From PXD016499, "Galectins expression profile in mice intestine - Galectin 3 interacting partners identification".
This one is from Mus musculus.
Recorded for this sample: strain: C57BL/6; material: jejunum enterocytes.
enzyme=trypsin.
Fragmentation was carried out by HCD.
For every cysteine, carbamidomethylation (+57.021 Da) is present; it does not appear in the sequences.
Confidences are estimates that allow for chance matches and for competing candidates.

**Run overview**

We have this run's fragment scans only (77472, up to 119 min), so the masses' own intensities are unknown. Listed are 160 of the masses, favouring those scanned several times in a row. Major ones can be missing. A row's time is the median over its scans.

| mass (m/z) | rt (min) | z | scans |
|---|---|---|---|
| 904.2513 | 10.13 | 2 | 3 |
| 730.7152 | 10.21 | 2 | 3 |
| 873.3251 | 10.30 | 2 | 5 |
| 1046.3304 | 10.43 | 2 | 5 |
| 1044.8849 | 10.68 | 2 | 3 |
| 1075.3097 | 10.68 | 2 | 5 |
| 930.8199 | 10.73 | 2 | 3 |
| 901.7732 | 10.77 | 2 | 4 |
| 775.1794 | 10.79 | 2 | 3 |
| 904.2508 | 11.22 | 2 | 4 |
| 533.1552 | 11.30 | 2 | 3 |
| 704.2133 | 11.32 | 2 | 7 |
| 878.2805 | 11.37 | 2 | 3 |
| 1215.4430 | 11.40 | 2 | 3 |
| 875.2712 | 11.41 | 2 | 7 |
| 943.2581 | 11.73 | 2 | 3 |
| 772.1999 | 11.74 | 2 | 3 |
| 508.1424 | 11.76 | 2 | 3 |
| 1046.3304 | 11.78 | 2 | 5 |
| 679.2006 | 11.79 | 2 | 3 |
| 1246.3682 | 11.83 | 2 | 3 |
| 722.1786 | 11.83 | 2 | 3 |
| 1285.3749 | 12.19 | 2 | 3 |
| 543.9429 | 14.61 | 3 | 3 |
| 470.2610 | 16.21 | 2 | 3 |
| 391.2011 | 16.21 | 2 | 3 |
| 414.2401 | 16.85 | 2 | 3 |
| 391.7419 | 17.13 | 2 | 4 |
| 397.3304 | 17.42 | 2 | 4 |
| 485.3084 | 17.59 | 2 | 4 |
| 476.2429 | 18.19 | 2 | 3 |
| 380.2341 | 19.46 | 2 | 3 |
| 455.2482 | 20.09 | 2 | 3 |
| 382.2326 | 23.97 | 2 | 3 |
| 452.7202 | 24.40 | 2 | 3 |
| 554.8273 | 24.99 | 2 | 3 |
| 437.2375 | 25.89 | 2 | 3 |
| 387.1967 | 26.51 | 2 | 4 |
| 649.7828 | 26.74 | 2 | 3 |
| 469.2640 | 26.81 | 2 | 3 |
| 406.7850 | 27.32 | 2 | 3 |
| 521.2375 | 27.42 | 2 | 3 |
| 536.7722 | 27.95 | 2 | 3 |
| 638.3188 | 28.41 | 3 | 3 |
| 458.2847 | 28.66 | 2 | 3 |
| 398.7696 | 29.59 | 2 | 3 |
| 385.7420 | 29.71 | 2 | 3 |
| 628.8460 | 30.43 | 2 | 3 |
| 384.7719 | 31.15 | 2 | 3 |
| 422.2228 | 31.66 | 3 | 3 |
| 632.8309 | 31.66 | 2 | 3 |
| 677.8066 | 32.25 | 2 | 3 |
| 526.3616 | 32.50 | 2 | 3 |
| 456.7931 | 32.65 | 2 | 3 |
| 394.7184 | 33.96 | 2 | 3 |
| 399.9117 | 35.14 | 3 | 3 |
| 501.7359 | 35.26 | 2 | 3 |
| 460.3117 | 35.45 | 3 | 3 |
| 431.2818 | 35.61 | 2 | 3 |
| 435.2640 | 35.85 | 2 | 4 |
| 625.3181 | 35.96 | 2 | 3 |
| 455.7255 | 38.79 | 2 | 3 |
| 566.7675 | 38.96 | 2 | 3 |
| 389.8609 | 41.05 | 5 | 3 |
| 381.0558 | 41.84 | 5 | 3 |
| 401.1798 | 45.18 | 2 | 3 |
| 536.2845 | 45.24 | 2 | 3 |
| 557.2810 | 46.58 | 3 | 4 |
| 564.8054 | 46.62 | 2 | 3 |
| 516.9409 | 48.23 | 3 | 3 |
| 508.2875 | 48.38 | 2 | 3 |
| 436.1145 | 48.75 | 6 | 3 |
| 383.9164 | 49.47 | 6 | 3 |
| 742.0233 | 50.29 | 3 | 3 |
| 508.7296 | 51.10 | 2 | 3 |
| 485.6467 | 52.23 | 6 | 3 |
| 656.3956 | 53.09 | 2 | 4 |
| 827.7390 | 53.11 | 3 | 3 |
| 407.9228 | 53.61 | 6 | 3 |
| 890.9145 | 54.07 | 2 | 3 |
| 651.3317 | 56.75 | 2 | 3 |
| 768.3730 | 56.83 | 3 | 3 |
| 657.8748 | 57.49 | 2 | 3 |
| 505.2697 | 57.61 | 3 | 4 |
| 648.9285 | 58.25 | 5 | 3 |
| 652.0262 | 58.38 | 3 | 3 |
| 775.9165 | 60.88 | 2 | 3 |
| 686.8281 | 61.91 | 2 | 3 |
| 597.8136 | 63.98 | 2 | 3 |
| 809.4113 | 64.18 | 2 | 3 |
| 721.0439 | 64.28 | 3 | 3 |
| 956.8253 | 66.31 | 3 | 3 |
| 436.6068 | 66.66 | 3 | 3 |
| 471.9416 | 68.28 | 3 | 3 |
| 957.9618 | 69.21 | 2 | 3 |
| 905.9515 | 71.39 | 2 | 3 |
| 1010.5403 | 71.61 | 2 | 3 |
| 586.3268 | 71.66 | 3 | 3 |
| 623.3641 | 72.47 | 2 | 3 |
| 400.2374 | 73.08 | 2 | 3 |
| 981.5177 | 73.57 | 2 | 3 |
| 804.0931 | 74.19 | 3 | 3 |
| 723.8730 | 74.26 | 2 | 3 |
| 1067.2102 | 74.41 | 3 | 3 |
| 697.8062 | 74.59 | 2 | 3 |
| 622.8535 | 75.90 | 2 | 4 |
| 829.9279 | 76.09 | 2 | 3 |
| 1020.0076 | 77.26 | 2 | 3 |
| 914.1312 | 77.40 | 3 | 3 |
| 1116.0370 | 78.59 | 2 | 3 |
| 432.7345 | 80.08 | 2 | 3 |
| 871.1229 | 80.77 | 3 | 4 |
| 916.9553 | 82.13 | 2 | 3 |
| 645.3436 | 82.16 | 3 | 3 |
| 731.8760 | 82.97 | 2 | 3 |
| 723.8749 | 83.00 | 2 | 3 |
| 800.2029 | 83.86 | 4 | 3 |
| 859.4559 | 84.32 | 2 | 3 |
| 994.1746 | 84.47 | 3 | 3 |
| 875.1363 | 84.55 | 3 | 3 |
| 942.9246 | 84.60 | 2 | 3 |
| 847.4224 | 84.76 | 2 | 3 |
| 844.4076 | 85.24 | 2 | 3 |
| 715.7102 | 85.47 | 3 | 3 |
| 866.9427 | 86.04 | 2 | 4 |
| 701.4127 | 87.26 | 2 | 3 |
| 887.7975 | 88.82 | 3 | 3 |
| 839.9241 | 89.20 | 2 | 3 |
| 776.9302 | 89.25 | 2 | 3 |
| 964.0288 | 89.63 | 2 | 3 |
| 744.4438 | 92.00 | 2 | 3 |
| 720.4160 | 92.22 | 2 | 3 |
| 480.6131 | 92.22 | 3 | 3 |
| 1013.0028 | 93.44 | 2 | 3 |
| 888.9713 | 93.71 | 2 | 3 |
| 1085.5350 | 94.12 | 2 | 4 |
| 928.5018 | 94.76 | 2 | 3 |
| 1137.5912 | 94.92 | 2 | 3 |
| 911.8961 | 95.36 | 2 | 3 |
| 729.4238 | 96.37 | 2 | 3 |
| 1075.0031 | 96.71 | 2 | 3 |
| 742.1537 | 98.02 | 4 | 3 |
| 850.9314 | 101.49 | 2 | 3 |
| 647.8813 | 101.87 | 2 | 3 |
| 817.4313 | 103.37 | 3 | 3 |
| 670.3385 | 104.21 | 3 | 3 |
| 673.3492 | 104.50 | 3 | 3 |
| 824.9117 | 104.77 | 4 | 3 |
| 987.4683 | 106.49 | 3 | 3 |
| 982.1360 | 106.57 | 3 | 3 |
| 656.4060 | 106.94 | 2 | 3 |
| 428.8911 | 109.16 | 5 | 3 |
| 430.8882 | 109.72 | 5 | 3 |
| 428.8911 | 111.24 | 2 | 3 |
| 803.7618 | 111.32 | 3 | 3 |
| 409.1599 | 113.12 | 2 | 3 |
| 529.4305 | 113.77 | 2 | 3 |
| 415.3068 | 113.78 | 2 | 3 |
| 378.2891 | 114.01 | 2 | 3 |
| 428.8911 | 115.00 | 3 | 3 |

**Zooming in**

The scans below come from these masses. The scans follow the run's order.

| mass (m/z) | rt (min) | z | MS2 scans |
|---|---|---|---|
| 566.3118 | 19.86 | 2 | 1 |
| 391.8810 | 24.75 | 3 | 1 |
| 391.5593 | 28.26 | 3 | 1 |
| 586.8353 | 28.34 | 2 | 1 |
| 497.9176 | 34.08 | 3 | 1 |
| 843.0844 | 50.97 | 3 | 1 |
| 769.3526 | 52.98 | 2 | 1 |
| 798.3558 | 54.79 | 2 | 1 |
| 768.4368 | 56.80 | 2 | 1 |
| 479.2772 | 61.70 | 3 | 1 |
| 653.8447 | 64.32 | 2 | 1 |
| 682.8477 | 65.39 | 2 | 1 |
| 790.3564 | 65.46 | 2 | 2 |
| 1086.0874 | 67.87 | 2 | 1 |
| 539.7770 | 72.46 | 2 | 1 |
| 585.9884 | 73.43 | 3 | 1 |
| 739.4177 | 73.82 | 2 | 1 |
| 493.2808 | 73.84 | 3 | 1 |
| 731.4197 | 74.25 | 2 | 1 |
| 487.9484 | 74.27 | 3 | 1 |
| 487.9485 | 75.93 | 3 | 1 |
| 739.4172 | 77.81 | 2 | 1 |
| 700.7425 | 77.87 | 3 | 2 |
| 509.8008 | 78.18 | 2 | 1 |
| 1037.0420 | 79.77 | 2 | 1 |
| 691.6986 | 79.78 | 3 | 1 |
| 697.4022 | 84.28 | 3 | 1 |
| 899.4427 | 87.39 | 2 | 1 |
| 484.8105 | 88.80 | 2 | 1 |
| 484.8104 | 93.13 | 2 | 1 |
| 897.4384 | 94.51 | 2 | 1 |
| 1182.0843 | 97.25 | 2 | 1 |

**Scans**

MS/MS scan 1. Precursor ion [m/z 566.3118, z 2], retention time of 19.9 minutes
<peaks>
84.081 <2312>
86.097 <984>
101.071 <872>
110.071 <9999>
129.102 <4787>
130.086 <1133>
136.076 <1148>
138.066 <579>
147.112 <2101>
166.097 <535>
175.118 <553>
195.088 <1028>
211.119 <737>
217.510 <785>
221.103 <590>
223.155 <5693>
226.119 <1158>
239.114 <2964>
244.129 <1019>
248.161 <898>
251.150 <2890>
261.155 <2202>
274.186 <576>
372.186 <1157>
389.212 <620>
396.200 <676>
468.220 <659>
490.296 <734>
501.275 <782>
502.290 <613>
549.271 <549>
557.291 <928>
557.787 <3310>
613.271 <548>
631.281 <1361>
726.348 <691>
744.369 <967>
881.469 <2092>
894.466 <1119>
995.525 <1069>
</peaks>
Fragment assignments:
147.112 y1+
248.161 y2+
490.296 y4+
881.469 y7+
251.150 b2+
129.102 y1-H2O+
130.086 y1-NH3+
396.200 b3-H2O+
223.155 a2+
244.129 int DK
84.081 immonium K-NH3
86.097 immonium L/I
110.071 immonium H
136.076 immonium Y
Best hit: HIYIDKNTK
Assignment confidence: 99%
Likely co-fragmented peptide: HTTQYLQNK (2+), giving b2+ 239.114, y2+ 261.155, y3+ 389.212, b4+ 468.220, b5+ 631.281, b6+ 744.369, y7+ 894.466

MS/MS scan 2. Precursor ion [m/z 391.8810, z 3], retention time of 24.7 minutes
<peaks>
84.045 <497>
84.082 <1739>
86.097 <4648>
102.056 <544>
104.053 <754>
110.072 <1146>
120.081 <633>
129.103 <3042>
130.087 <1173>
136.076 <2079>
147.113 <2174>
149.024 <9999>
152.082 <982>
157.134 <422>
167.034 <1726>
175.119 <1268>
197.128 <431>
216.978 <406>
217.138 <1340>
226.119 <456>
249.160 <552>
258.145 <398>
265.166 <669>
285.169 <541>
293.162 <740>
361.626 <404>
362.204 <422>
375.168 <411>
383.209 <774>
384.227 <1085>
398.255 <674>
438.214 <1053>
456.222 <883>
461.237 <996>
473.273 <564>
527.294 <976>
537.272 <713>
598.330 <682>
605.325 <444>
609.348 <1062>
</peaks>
Fragment assignments:
147.113 y1+
362.204 y3+
605.325 y5+
293.162 b2+
456.222 b3+
129.103 y1-H2O+
130.087 y1-NH3+
473.273 y4-NH3+
438.214 b3-H2O+
152.082 a1+
265.166 a2+
84.082 immonium K-NH3
86.097 immonium L/I
110.072 immonium H
136.076 immonium Y
Best hit: (ac)-HIYIDKNTK
Assignment confidence: 80%

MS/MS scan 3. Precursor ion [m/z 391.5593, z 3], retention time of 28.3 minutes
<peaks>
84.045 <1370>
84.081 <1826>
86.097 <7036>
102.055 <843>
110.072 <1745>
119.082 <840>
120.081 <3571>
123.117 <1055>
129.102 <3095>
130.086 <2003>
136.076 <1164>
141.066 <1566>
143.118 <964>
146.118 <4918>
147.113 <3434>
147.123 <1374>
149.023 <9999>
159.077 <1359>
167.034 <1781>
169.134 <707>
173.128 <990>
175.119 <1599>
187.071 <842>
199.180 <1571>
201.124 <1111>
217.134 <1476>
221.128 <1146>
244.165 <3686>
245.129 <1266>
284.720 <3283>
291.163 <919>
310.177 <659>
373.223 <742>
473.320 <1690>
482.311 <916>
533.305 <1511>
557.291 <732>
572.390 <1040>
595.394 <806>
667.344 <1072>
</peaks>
Fragment assignments:
175.119 y1+
473.320 y4+
572.390 y5+
84.045 immonium E-H2O
84.081 immonium K-NH3
86.097 immonium L/I
102.055 immonium E
Best hit: TQEEIVAKVR
Assignment confidence: 90%

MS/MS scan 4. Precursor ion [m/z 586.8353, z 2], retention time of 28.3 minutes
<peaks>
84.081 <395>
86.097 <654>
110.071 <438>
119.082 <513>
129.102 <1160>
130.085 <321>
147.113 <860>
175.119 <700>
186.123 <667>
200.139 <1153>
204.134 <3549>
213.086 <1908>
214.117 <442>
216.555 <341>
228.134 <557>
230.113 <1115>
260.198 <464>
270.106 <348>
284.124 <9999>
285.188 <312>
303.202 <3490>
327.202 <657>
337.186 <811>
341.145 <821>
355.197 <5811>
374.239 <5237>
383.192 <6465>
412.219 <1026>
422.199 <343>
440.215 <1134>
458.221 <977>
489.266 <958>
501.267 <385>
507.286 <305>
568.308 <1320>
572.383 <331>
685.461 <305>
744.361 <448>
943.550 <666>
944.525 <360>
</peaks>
Fragment assignments:
175.119 y1+
572.383 y5+
685.461 y6+
943.550 y8+
230.113 b2+
213.086 b2-NH3+
341.145 b3-H2O+
84.081 immonium K-NH3
86.097 immonium L/I
Best hit: TQEEIVAKVR
Assignment confidence: 90%

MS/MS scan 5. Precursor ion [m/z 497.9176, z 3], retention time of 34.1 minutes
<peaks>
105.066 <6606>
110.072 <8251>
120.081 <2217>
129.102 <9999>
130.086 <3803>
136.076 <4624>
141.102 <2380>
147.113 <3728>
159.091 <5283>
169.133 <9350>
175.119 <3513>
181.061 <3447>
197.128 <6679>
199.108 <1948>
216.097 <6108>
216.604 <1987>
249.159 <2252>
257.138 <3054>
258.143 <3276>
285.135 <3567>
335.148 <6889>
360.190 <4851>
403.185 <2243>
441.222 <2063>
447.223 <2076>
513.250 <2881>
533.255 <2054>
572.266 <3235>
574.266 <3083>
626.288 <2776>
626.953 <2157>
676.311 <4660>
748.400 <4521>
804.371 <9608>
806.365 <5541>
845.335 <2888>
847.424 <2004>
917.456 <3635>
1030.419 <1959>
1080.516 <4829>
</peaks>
Fragment assignments:
175.119 y1+
513.250 y4+
676.311 y5+
804.371 y6+
917.456 y7+
1080.516 y8+
216.097 b2+
360.190 int PVY
110.072 immonium H
136.076 immonium Y
Best hit: SQPVYIQYSNHR
Assignment confidence: 99%

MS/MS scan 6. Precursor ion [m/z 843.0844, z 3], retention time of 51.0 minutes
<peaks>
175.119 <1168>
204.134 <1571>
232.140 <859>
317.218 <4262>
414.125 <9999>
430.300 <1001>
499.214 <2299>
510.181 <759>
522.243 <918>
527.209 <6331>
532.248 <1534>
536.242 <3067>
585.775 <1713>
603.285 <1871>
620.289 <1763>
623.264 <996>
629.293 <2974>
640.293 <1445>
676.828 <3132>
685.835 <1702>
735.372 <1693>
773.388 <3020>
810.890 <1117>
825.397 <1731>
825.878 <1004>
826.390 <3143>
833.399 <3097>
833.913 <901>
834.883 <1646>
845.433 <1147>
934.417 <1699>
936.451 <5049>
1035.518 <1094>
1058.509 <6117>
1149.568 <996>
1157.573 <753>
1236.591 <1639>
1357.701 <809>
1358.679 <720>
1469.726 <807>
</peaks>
Fragment assignments:
833.399 y8+
1058.509 y10+
1157.573 y11+
1357.701 y13+
934.417 b7+
536.242 b8++
585.775 b9++
629.293 b10++
685.835 b11++
1469.726 b12+
735.372 b12++
620.289 b10-H2O++
676.828 b11-H2O++
Best hit: RENFCNIHVSLVPQPSSTGEQK
Assignment confidence: 90%

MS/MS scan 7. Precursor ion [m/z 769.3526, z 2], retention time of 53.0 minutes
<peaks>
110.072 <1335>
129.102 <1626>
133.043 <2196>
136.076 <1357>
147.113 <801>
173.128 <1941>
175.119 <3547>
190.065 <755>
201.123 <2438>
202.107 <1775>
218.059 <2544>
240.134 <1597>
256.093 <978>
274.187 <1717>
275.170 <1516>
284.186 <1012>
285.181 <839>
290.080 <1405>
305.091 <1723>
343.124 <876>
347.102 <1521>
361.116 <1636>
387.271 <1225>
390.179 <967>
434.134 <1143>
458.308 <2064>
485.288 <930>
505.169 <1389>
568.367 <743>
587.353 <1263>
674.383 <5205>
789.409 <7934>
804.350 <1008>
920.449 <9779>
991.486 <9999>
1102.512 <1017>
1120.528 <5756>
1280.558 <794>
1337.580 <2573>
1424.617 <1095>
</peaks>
Fragment assignments:
175.119 y1+
274.187 y2+
387.271 y3+
458.308 y4+
587.353 y5+
674.383 y6+
789.409 y7+
920.449 y8+
991.486 y9+
1120.528 y10+
1280.558 y11+
1337.580 y12+
1424.617 y13+
201.123 b2+
1102.512 y10-H2O+
240.134 b3-H2O+
173.128 a2+
190.065 int GC-CO
218.059 int GC
290.080 int CE
305.091 int SGC
347.102 int GCE
361.116 int CEA
434.134 int SGCE
133.043 immonium C(cam)
Best hit: LSGCEAMDSEALVR
Assignment confidence: 99%

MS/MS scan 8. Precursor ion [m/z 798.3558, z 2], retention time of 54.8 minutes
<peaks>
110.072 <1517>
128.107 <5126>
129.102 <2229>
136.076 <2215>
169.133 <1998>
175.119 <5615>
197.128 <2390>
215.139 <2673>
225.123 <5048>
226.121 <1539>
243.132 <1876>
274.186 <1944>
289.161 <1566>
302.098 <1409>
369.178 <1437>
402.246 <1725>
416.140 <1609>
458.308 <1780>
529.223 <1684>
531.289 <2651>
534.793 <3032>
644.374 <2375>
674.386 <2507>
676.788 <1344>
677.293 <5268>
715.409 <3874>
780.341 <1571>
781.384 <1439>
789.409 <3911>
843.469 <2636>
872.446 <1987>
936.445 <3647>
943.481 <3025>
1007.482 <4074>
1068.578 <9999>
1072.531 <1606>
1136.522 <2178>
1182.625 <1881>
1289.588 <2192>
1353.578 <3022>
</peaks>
Against scan 7, this peptide measures about 58.01 Da heavier. Recurring here: scan 7's y1+, y2+, y4+, y6+ and y7+.
Fragment assignments:
175.119 y1+
274.186 y2+
458.308 y4+
674.386 y6+
789.409 y7+
936.445 y8+
1007.482 y9+
1136.522 y10+
1353.578 y12+
677.293 y12++
243.132 b2+
872.446 y8-CH4SO+
943.481 y9-CH4SO+
1072.531 y10-CH4SO+
225.123 b2-H2O+
128.107 a1+
215.139 a2+
Best hit: (ac)-LSGCEAM(ox)DSEALVR
Assignment confidence: 70%

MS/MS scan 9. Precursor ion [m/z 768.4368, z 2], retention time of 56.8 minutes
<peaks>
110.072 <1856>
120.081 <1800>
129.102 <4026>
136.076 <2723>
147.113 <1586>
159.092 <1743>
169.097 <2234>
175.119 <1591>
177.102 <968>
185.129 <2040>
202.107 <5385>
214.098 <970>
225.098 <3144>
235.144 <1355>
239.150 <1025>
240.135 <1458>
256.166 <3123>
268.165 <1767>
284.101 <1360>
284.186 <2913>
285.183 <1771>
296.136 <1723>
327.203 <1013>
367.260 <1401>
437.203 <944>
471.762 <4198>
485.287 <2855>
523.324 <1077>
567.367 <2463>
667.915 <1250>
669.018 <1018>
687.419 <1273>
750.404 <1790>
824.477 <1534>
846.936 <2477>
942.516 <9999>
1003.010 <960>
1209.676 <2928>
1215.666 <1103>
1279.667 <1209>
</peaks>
Fragment assignments:
175.119 y1+
942.516 y10+
471.762 y10++
1209.676 y13+
185.129 b2+
256.166 b3+
327.203 b4+
240.135 int AAP
268.165 int PAV
Best hit: ALAAPAVPPAPGPPGPR
Assignment confidence: 90%

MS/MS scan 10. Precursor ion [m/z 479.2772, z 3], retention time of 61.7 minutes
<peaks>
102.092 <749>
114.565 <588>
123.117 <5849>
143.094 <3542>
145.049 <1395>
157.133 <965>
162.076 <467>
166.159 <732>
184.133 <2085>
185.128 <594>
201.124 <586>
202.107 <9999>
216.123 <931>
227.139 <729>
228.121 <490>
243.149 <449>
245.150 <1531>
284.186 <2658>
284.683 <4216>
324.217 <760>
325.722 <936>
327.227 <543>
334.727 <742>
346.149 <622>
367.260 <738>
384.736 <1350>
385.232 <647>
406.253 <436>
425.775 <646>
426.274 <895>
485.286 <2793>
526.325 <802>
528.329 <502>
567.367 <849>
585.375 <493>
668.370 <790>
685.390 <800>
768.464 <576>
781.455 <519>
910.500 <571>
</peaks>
Fragment assignments:
668.370 y5+
781.455 y6+
910.500 y7+
185.128 b2+
526.325 b5+
157.133 a2+
Best hit: LALDIEITTYRK
Assignment confidence: 90%

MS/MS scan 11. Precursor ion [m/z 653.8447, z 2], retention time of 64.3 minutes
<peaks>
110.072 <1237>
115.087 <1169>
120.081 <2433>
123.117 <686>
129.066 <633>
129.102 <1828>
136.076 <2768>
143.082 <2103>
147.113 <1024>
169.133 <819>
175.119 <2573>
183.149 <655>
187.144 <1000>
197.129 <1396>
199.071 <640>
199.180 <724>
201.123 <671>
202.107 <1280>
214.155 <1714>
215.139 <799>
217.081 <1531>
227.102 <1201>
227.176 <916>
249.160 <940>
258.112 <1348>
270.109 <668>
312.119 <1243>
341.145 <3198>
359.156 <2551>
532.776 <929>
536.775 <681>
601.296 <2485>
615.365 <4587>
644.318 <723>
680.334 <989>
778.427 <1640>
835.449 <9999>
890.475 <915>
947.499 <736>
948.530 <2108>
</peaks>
Fragment assignments:
175.119 y1+
615.365 y5+
778.427 y6+
835.449 y7+
948.530 y8+
143.082 b2+
359.156 b4+
341.145 b4-H2O+
115.087 a2+
169.133 int PV-CO
187.144 int TI-CO
197.129 int PV
199.071 int DT-H2O
215.139 int TI
217.081 int DT
136.076 immonium Y
Best hit: AADTIGYPVMIR
Assignment confidence: 99%

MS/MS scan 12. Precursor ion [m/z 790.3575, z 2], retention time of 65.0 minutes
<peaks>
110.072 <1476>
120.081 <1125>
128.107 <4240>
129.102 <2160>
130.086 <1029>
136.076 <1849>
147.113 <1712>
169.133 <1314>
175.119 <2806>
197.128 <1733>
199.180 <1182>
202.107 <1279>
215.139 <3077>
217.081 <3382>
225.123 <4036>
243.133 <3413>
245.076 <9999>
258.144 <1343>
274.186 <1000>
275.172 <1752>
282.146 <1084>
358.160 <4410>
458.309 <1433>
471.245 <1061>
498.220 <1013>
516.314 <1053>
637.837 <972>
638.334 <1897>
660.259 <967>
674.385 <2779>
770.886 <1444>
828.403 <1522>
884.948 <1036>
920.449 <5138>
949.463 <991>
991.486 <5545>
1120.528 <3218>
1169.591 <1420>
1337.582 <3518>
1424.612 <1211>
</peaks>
Compared with scan 7, the neutral mass is about 42.01 Da heavier. Shared peaks include that scan's y2+, y4+, y6+, y8+, y9+, y10+, y12+ and y13+. Moved by the same mass: that scan's b2+ to 243.133.
Fragment assignments:
175.119 y1+
274.186 y2+
458.309 y4+
674.385 y6+
920.449 y8+
991.486 y9+
1120.528 y10+
1337.582 y12+
1424.612 y13+
243.133 b2+
660.259 b6+
225.123 b2-H2O+
282.146 b3-H2O+
128.107 a1+
215.139 a2+
217.081 int SE
Best hit: (ac)-LSGCEAMDSEALVR
Assignment confidence: 85%

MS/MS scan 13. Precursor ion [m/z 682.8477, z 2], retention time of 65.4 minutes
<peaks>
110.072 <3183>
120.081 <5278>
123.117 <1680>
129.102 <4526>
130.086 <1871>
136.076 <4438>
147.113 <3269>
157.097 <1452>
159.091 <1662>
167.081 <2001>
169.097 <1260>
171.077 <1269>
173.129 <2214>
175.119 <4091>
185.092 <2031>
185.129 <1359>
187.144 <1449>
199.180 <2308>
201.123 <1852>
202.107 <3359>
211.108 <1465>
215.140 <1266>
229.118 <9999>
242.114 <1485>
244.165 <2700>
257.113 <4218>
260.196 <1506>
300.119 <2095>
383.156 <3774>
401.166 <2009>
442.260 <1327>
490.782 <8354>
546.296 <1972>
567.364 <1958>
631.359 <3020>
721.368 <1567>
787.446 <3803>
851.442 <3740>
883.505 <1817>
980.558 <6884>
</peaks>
Fragment assignments:
175.119 y1+
631.359 y5+
851.442 y7+
185.092 b2+
300.119 b3+
401.166 b4+
567.364 y5-CH4SO+
787.446 y7-CH4SO+
167.081 b2-H2O+
383.156 b4-H2O+
157.097 a2+
136.076 immonium Y
Best hit: (ac)-AADTIGYPVM(ox)IR
Assignment confidence: 80%

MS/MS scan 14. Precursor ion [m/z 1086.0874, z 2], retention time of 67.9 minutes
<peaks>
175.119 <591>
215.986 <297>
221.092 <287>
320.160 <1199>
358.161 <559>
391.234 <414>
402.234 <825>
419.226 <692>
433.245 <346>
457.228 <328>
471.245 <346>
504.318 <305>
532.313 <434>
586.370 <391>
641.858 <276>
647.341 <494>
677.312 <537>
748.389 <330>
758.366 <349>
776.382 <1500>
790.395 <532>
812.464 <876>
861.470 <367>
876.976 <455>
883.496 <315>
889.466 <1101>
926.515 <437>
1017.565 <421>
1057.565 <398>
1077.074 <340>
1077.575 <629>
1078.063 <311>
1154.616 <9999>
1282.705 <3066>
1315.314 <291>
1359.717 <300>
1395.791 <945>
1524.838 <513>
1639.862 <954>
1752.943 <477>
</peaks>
Fragment assignments:
175.119 y1+
586.370 y5+
812.464 y7+
883.496 y8+
1057.565 y10+
1154.616 y11+
1282.705 y12+
641.858 y12++
1395.791 y13+
1524.838 y14+
1639.862 y15+
1752.943 y16+
876.976 y16++
926.515 y17++
221.092 b2+
320.160 b3+
419.226 b4+
532.313 b5+
647.341 b6+
776.382 b7+
889.466 b8+
1017.565 b9+
1359.717 b13+
758.366 b7-H2O+
391.234 a4+
504.318 a5+
748.389 a7+
861.470 a8+
1077.074 prec-H2O++
1077.575 prec-NH3++
358.161 int LDE
457.228 int VLDE
471.245 int LDEI
Best hit: YGVVLDEIKPSSAPELQAVR
Assignment confidence: 99%

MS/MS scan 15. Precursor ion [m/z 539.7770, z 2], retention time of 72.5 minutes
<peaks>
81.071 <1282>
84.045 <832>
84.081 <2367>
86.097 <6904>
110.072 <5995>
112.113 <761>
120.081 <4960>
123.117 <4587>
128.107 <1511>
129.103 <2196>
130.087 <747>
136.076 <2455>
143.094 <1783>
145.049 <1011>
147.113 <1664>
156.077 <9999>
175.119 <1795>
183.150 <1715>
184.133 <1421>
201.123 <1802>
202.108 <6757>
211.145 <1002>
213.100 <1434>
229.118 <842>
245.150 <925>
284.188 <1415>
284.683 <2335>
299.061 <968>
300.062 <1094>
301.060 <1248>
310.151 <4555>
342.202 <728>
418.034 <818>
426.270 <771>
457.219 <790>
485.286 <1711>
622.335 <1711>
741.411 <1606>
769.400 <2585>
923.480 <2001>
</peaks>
Fragment assignments:
156.077 y1+
213.100 y2+
310.151 y3+
457.219 y4+
229.118 y4++
622.335 b4+
769.400 b5+
923.480 b7+
741.411 a5+
86.097 immonium L/I
110.072 immonium H
120.081 immonium F
136.076 immonium Y
Best hit: (ac)-RFYLFPGH
Assignment confidence: 70%

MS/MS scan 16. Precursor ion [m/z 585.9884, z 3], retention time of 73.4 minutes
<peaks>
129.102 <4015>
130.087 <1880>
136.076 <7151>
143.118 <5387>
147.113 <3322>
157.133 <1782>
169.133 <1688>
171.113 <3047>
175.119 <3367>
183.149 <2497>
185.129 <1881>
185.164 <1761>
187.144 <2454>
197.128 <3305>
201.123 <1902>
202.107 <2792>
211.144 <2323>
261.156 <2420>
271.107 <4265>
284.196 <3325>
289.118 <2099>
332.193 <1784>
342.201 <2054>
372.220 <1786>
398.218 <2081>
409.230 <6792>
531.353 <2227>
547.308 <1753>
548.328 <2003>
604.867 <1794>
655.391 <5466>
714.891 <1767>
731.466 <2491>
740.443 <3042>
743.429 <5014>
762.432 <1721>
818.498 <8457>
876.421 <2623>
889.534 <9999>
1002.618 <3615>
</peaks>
Fragment assignments:
175.119 y1+
409.230 y3+
876.421 y8+
714.891 y13++
762.432 y14-H2O++
Best hit: VDIVNLLLSHGADPHR
Assignment confidence: 90%
Likely co-fragmented peptide: GIIASSIGTILK (2+), giving y1+ 147.113, b2+ 171.113, b3+ 284.196, y5+ 531.353, y7+ 731.466, y8+ 818.498, y9+ 889.534, y10+ 1002.618

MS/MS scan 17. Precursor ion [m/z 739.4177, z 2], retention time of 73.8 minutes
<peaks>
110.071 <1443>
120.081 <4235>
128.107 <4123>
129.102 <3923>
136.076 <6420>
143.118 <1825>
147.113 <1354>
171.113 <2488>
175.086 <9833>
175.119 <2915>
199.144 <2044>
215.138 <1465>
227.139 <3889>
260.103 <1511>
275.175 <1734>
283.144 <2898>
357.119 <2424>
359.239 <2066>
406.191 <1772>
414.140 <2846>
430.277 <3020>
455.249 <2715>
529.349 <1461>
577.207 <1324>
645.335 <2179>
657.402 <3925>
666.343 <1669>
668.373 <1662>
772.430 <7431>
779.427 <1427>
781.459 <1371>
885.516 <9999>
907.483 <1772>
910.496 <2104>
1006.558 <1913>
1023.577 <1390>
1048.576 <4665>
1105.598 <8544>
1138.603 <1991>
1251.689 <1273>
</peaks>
Compared with scan 10, this peptide measures about 42.01 Da heavier. Recurring here: that scan's y5+, y6+ and y7+. Shifted by that mass: scan 10's b2+ to 227.139.
Fragment assignments:
147.113 y1+
668.373 y5+
781.459 y6+
910.496 y7+
1023.577 y8+
1138.603 y9+
1251.689 y10+
227.139 b2+
455.249 b4+
129.102 y1-H2O+
1006.558 y8-NH3+
128.107 a1+
199.144 a2+
136.076 immonium Y
Best hit: (ac)-LALDIEITTYRK
Assignment confidence: 70%

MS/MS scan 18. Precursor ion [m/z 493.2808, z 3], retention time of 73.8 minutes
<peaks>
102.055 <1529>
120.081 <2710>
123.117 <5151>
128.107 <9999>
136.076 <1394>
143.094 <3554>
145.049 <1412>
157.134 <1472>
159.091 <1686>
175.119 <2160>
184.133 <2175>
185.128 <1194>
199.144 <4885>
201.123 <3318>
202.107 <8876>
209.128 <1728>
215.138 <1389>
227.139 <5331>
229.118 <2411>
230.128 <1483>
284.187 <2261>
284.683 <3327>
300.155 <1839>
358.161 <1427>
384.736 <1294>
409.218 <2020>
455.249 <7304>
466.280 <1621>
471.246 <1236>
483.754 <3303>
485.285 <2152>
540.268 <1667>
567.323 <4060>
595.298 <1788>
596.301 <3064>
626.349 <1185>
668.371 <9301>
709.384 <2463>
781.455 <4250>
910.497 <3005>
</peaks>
Relative to scan 10, this peptide measures about 42.01 Da heavier. Recurring here: that scan's y5+, y6+ and y7+. Shifted by that mass: scan 10's b2+ to 227.139.
Fragment assignments:
466.280 y3+
567.323 y4+
668.371 y5+
781.455 y6+
910.497 y7+
626.349 y10++
227.139 b2+
455.249 b4+
209.128 b2-H2O+
128.107 a1+
199.144 a2+
157.134 int AL-CO
185.128 int AL
201.123 int LD-CO
215.138 int IT
229.118 int LD
300.155 int ALD
358.161 int DIE
471.246 int LDIE
102.055 immonium E
136.076 immonium Y
Best hit: (ac)-LALDIEITTYRK
Assignment confidence: 85%

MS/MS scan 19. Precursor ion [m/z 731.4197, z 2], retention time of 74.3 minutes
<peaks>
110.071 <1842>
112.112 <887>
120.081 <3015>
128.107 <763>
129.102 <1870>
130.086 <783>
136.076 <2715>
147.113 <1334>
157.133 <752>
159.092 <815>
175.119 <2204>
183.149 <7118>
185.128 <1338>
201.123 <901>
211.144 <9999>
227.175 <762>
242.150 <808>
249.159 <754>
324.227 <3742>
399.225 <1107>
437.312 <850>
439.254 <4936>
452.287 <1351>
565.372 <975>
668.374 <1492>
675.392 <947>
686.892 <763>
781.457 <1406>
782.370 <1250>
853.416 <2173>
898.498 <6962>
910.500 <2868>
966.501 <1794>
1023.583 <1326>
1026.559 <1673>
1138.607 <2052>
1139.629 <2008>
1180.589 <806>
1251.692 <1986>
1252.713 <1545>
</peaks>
Compared with scan 10, the neutral mass is about 26.02 Da heavier. Recurring here: that scan's y5+, y6+ and y7+. Moved by the same mass: scan 10's b2+ to 211.144.
Fragment assignments:
147.113 y1+
668.374 y5+
781.457 y6+
910.500 y7+
1023.583 y8+
1138.607 y9+
1251.692 y10+
211.144 b2+
324.227 b3+
439.254 b4+
129.102 y1-H2O+
130.086 y1-NH3+
112.112 a1+
183.149 a2+
157.133 int AL-CO
185.128 int AL
136.076 immonium Y
Best hit: (+26)-LALDIEITTYRK
Assignment confidence: 90%

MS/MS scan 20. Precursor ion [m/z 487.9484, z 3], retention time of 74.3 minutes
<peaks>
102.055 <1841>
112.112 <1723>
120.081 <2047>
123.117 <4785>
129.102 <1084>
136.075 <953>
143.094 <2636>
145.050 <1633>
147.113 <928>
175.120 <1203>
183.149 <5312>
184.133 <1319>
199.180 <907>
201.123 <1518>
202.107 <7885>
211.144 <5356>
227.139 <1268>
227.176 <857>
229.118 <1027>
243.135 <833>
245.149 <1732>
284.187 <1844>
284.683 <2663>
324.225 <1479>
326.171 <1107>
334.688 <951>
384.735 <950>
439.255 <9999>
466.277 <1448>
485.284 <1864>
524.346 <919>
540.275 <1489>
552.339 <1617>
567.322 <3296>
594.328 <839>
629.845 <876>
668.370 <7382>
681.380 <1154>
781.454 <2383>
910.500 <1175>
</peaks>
Same neutral mass as scan 19, at another charge and at about the same time. Shared peaks include that scan's b2+, b3+, b4+, y1+, y5+, y6+ and y7+.
Fragment assignments:
147.113 y1+
466.277 y3+
567.322 y4+
668.370 y5+
334.688 y5++
781.454 y6+
910.500 y7+
211.144 b2+
324.225 b3+
439.255 b4+
552.339 b5+
681.380 b6+
129.102 y1-H2O+
112.112 a1+
183.149 a2+
524.346 a5+
201.123 int LD-CO
229.118 int LD
243.135 int IE
102.055 immonium E
136.075 immonium Y
Best hit: (+26)-LALDIEITTYRK
Assignment confidence: 90%

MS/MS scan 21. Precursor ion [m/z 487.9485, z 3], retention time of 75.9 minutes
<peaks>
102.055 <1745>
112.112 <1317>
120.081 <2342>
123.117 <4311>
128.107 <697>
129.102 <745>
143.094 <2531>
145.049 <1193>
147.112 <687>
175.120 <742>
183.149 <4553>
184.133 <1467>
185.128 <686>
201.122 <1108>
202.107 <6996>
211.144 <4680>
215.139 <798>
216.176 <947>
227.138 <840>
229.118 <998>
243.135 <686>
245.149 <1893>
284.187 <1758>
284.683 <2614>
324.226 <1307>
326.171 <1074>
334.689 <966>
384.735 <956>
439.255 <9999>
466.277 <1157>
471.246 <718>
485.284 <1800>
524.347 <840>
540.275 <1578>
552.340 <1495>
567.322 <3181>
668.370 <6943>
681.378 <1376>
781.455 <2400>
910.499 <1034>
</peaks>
Same precursor as scan 20, but 2 min later. Shared peaks include scan 20's b6+, y1+, y3+, y4+, y5+, y5++, y6+ and y7+.
Fragment assignments:
147.112 y1+
466.277 y3+
567.322 y4+
668.370 y5+
334.689 y5++
781.455 y6+
910.499 y7+
211.144 b2+
324.226 b3+
439.255 b4+
552.340 b5+
681.378 b6+
129.102 y1-H2O+
326.171 y5-NH3++
112.112 a1+
183.149 a2+
185.128 int AL
201.122 int LD-CO
215.139 int IT
229.118 int LD
243.135 int IE
471.246 int LDIE
102.055 immonium E
Best hit: (+26)-LALDIEITTYRK
Assignment confidence: 90%

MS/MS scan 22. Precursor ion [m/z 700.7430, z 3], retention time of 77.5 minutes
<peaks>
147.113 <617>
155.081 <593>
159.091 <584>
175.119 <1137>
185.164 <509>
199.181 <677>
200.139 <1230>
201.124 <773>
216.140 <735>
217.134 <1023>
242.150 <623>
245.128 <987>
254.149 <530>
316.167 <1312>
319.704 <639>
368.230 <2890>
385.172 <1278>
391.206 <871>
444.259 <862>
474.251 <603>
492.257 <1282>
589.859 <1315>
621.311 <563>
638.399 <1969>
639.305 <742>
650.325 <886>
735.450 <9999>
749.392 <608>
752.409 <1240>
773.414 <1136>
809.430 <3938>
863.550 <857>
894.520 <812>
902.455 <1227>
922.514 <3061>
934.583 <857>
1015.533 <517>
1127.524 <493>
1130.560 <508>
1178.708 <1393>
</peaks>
Fragment assignments:
175.119 y1+
638.399 y6+
319.704 y6++
735.450 y7+
368.230 y7++
863.550 y8+
934.583 y9+
1178.708 y11+
589.859 y11++
155.081 b2+
254.149 b3+
391.206 b4+
492.257 b5+
752.409 b7+
809.430 b8+
922.514 b9+
474.251 b5-H2O+
621.311 b6-H2O+
894.520 a9+
200.139 int AK
217.134 int PF-CO
245.128 int PF
316.167 int PFA
444.259 int PFAK
Best hit: (+26)-AGVHTFLGIPFAKPPVGPLR
Assignment confidence: 85%

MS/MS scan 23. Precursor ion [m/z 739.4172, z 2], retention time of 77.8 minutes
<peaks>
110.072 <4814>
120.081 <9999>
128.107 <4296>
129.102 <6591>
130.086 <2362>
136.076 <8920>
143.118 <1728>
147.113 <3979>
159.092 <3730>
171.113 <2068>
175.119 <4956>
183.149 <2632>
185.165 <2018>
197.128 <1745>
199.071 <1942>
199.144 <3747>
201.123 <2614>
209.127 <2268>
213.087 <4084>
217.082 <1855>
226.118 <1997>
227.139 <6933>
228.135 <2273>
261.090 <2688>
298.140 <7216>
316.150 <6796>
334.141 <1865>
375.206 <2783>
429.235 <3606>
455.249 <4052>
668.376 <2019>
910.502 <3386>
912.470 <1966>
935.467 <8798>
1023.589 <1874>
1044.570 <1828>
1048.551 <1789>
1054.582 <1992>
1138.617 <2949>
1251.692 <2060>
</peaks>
Same neutral mass as scan 18, at another charge, but 4 min later. The peaks in common include that scan's b2+, b4+, y5+ and y7+.
Fragment assignments:
147.113 y1+
668.376 y5+
910.502 y7+
1023.589 y8+
1138.617 y9+
1251.692 y10+
227.139 b2+
455.249 b4+
129.102 y1-H2O+
130.086 y1-NH3+
209.127 b2-H2O+
128.107 a1+
199.144 a2+
136.076 immonium Y
Best hit: (ac)-LALDIEITTYRK
Assignment confidence: 80%

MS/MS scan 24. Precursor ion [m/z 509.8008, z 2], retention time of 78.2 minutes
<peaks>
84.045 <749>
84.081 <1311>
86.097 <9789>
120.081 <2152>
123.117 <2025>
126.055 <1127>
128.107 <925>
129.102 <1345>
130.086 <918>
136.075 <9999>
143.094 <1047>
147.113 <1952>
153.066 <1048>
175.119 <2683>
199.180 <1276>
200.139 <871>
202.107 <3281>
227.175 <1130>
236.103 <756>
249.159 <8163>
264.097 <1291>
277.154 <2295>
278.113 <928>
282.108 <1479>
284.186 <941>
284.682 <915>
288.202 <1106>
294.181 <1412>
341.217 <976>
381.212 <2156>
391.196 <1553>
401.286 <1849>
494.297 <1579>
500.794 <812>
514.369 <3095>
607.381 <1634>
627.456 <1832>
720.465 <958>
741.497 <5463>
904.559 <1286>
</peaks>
Fragment assignments:
147.113 y1+
294.181 y2+
381.212 y3+
494.297 y4+
607.381 y5+
720.465 y6+
129.102 y1-H2O+
130.086 y1-NH3+
277.154 y2-NH3+
282.108 b2-NH3+
500.794 prec-H2O++
84.045 immonium Q-NH3
84.081 immonium K-NH3
86.097 immonium L/I
120.081 immonium F
Best hit: (ac)-QQILLSFK
Assignment confidence: 85%

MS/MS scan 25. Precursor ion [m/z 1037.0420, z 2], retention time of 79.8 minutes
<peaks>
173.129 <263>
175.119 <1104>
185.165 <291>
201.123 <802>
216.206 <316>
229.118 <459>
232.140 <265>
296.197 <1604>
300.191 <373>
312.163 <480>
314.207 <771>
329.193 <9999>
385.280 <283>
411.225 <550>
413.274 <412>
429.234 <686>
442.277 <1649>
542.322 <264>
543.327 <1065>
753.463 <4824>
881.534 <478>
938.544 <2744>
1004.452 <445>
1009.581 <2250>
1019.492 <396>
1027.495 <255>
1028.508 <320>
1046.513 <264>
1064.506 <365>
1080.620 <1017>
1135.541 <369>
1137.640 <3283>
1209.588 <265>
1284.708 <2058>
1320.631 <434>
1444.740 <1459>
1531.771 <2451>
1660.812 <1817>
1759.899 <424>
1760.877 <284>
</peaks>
Fragment assignments:
175.119 y1+
232.140 y2+
329.193 y3+
442.277 y4+
543.327 y5+
753.463 y7+
938.544 y9+
1009.581 y10+
1080.620 y11+
1137.640 y12+
1284.708 y13+
1444.740 y14+
1531.771 y15+
1660.812 y16+
1759.899 y17+
201.123 b2+
314.207 b3+
413.274 b4+
542.322 b5+
1064.506 b10+
1135.541 b11+
1320.631 b13+
312.163 y3-NH3+
296.197 b3-H2O+
173.129 a2+
385.280 a4+
229.118 int VE
300.191 int SIV
429.234 int SIVE
Best hit: ISIVESCFGAAGQPLTIPGR
Assignment confidence: 99%

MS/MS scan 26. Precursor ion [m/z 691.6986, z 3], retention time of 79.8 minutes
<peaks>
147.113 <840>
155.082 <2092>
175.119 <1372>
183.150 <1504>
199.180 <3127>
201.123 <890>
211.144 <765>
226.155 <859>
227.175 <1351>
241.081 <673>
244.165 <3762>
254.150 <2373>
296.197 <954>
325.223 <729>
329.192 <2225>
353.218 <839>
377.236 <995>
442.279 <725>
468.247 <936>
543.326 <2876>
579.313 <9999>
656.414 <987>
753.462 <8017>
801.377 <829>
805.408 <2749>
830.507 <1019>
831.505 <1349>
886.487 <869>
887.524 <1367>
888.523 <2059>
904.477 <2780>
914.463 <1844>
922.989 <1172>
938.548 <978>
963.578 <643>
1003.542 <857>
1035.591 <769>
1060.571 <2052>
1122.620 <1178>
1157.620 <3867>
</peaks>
Same neutral mass as scan 25, at another charge and at about the same time. Shared peaks include scan 25's b2+, y1+, y3+, y4+, y5+, y7+ and y9+.
Fragment assignments:
175.119 y1+
329.192 y3+
442.279 y4+
543.326 y5+
656.414 y6+
753.462 y7+
377.236 y7++
938.548 y9+
201.123 b2+
296.197 b3-H2O+
Best hit: ISIVESCFGAAGQPLTIPGR
Assignment confidence: 90%
Likely co-fragmented peptide: IIPGVVDGEFLPK (2+), giving y1+ 147.113, b2+ 227.175, y2+ 244.165, y7+ 805.408, y8+ 904.477, y9+ 1003.542, y10+ 1060.571, y11+ 1157.620

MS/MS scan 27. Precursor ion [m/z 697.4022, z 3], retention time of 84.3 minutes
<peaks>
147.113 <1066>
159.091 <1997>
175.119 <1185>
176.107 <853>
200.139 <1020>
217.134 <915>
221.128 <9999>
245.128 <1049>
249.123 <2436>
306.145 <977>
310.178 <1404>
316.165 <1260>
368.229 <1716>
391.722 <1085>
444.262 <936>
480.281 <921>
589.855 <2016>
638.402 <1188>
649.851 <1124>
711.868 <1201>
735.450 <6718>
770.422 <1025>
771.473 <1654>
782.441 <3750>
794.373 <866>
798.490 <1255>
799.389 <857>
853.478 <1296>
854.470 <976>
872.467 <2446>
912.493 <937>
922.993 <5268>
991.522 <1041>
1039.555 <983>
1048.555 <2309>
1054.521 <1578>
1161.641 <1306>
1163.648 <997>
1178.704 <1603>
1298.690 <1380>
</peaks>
Fragment assignments:
175.119 y1+
638.402 y6+
735.450 y7+
368.229 y7++
1178.704 y11+
589.855 y11++
912.493 b9+
853.478 b17++
200.139 a3+
316.165 int PFA
444.262 int PFAK
Best hit: AGVH(ox)TFLGIPFAKPPVGPLR
Assignment confidence: 35%

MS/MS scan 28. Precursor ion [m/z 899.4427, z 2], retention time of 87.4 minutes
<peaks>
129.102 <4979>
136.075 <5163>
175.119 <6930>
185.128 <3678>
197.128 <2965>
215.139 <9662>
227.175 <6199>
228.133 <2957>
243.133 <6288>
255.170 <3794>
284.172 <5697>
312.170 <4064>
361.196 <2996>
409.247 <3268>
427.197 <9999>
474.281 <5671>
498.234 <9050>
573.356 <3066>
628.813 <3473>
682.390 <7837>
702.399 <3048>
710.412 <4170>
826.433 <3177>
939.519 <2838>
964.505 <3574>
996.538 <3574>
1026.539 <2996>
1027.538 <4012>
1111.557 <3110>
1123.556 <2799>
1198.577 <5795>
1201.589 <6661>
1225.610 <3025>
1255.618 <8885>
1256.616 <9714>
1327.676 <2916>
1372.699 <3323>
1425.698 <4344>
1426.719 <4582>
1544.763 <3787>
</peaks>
Fragment assignments:
284.172 y2+
1201.589 y11+
312.170 b2+
427.197 b3+
498.234 b4+
129.102 y1-H2O+
Best hit: (+26)-VWDAVSGDELMTLAHK
Assignment confidence: 40%

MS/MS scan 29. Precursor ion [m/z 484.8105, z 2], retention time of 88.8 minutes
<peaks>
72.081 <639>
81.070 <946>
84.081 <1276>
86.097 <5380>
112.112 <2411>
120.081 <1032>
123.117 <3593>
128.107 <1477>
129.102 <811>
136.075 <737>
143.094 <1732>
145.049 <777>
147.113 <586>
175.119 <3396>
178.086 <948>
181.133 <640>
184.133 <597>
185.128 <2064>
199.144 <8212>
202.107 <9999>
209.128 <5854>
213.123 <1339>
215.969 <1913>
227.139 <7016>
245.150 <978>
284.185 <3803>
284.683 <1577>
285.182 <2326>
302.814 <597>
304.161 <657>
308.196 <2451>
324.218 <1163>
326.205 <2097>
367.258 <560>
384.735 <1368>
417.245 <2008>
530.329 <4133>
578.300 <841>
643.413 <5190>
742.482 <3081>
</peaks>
Fragment assignments:
175.119 y1+
304.161 y2+
417.245 y3+
530.329 y4+
643.413 y5+
742.482 y6+
227.139 b2+
326.205 b3+
209.128 b2-H2O+
308.196 b3-H2O+
112.112 a1+
199.144 a2+
72.081 immonium V
86.097 immonium L/I
Best hit: (+26)-LSVLLLER
Assignment confidence: 85%

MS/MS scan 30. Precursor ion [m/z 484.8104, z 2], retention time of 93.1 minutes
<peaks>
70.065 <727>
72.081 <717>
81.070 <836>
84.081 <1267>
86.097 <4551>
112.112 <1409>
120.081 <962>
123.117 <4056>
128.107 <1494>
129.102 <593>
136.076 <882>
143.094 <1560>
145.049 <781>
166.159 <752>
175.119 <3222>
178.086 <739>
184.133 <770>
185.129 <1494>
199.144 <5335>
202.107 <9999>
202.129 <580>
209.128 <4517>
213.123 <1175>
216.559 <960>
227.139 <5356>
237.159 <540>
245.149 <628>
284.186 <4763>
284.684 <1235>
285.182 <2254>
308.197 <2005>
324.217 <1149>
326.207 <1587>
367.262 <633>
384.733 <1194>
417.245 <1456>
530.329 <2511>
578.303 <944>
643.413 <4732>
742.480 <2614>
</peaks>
Same precursor as scan 29, but 4 min later. Recurring here: that scan's b2+, b3+, y1+, y3+, y4+, y5+ and y6+.
Fragment assignments:
175.119 y1+
417.245 y3+
530.329 y4+
643.413 y5+
742.480 y6+
227.139 b2+
326.207 b3+
209.128 b2-H2O+
308.197 b3-H2O+
112.112 a1+
199.144 a2+
72.081 immonium V
86.097 immonium L/I
Best hit: (+26)-LSVLLLER
Assignment confidence: 85%

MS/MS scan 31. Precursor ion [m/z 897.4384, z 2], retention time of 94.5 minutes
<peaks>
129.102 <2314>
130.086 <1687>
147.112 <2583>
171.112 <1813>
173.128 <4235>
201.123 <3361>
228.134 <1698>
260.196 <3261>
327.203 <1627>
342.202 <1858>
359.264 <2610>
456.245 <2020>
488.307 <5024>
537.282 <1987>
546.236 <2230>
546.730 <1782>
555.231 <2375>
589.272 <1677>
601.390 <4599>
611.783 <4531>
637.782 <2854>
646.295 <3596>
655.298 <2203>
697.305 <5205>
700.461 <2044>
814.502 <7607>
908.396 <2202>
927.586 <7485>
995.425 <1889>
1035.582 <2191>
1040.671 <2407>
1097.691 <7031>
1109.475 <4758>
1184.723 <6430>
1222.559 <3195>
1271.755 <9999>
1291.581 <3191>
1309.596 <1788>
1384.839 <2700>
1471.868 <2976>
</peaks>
Fragment assignments:
1035.582 y9+
Best hit: WDDQDVSLLLAEAYR
Assignment confidence: 60%

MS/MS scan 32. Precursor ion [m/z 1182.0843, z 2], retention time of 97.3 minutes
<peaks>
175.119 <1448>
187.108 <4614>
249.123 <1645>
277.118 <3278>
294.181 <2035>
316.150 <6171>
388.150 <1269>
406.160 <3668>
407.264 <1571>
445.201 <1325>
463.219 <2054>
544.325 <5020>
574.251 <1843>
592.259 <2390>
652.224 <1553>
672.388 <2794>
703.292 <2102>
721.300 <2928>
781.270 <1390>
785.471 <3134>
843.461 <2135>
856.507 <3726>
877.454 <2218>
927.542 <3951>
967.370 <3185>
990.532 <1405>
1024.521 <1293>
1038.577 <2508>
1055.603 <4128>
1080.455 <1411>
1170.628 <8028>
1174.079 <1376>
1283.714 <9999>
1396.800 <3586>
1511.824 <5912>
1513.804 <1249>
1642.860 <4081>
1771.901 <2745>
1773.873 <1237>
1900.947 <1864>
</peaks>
Fragment assignments:
294.181 y2+
407.264 y3+
544.325 y4+
672.388 y5+
785.471 y6+
856.507 y7+
927.542 y8+
1055.603 y9+
1170.628 y10+
1283.714 y11+
1396.800 y12+
1511.824 y13+
1642.860 y14+
1771.901 y15+
1900.947 y16+
1024.521 y17++
187.108 b2+
316.150 b3+
463.219 b4+
592.259 b5+
721.300 b6+
967.370 b8+
1080.455 b9+
1038.577 y9-NH3+
877.454 y15-H2O++
574.251 b5-H2O+
703.292 b6-H2O+
249.123 int EF-CO
277.118 int EF
388.150 int EFE-H2O
406.160 int EFE
Best hit: SVEFEEMDILDQAALQHLFK
Assignment confidence: 99%

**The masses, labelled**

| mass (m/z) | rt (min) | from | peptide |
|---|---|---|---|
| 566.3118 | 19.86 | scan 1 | HIYIDKNTK |
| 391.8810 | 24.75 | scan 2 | (ac)-HIYIDKNTK (uncertain) |
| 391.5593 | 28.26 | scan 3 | TQEEIVAKVR |
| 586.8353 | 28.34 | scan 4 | TQEEIVAKVR |
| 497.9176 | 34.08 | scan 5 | SQPVYIQYSNHR |
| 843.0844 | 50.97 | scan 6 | RENFCNIHVSLVPQPSSTGEQK |
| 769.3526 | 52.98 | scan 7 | LSGCEAMDSEALVR |
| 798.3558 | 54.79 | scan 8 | (ac)-LSGCEAM(ox)DSEALVR (uncertain) |
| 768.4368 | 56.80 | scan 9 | ALAAPAVPPAPGPPGPR |
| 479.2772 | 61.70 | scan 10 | LALDIEITTYRK |
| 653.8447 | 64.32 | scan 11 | AADTIGYPVMIR |
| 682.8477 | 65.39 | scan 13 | (ac)-AADTIGYPVM(ox)IR (uncertain) |
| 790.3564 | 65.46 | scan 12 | (ac)-LSGCEAMDSEALVR |
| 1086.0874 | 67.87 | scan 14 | YGVVLDEIKPSSAPELQAVR |
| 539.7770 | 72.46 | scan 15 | (ac)-RFYLFPGH (uncertain) |
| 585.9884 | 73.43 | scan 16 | VDIVNLLLSHGADPHR |
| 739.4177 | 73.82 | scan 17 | (ac)-LALDIEITTYRK (uncertain) |
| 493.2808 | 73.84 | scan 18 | (ac)-LALDIEITTYRK |
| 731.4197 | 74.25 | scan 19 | (+26)-LALDIEITTYRK |
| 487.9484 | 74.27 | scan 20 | (+26)-LALDIEITTYRK |
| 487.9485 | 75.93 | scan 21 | (+26)-LALDIEITTYRK |
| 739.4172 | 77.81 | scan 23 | (ac)-LALDIEITTYRK (uncertain) |
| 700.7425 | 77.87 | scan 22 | (+26)-AGVHTFLGIPFAKPPVGPLR |
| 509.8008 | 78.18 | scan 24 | (ac)-QQILLSFK |
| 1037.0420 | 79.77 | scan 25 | ISIVESCFGAAGQPLTIPGR |
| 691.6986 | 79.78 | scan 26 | ISIVESCFGAAGQPLTIPGR |
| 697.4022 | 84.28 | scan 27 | AGVH(ox)TFLGIPFAKPPVGPLR (only a guess) |
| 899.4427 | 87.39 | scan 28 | (+26)-VWDAVSGDELMTLAHK (only a guess) |
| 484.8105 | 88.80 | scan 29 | (+26)-LSVLLLER |
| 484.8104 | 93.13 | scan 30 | (+26)-LSVLLLER |
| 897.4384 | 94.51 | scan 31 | WDDQDVSLLLAEAYR (uncertain) |
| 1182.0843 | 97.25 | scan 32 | SVEFEEMDILDQAALQHLFK |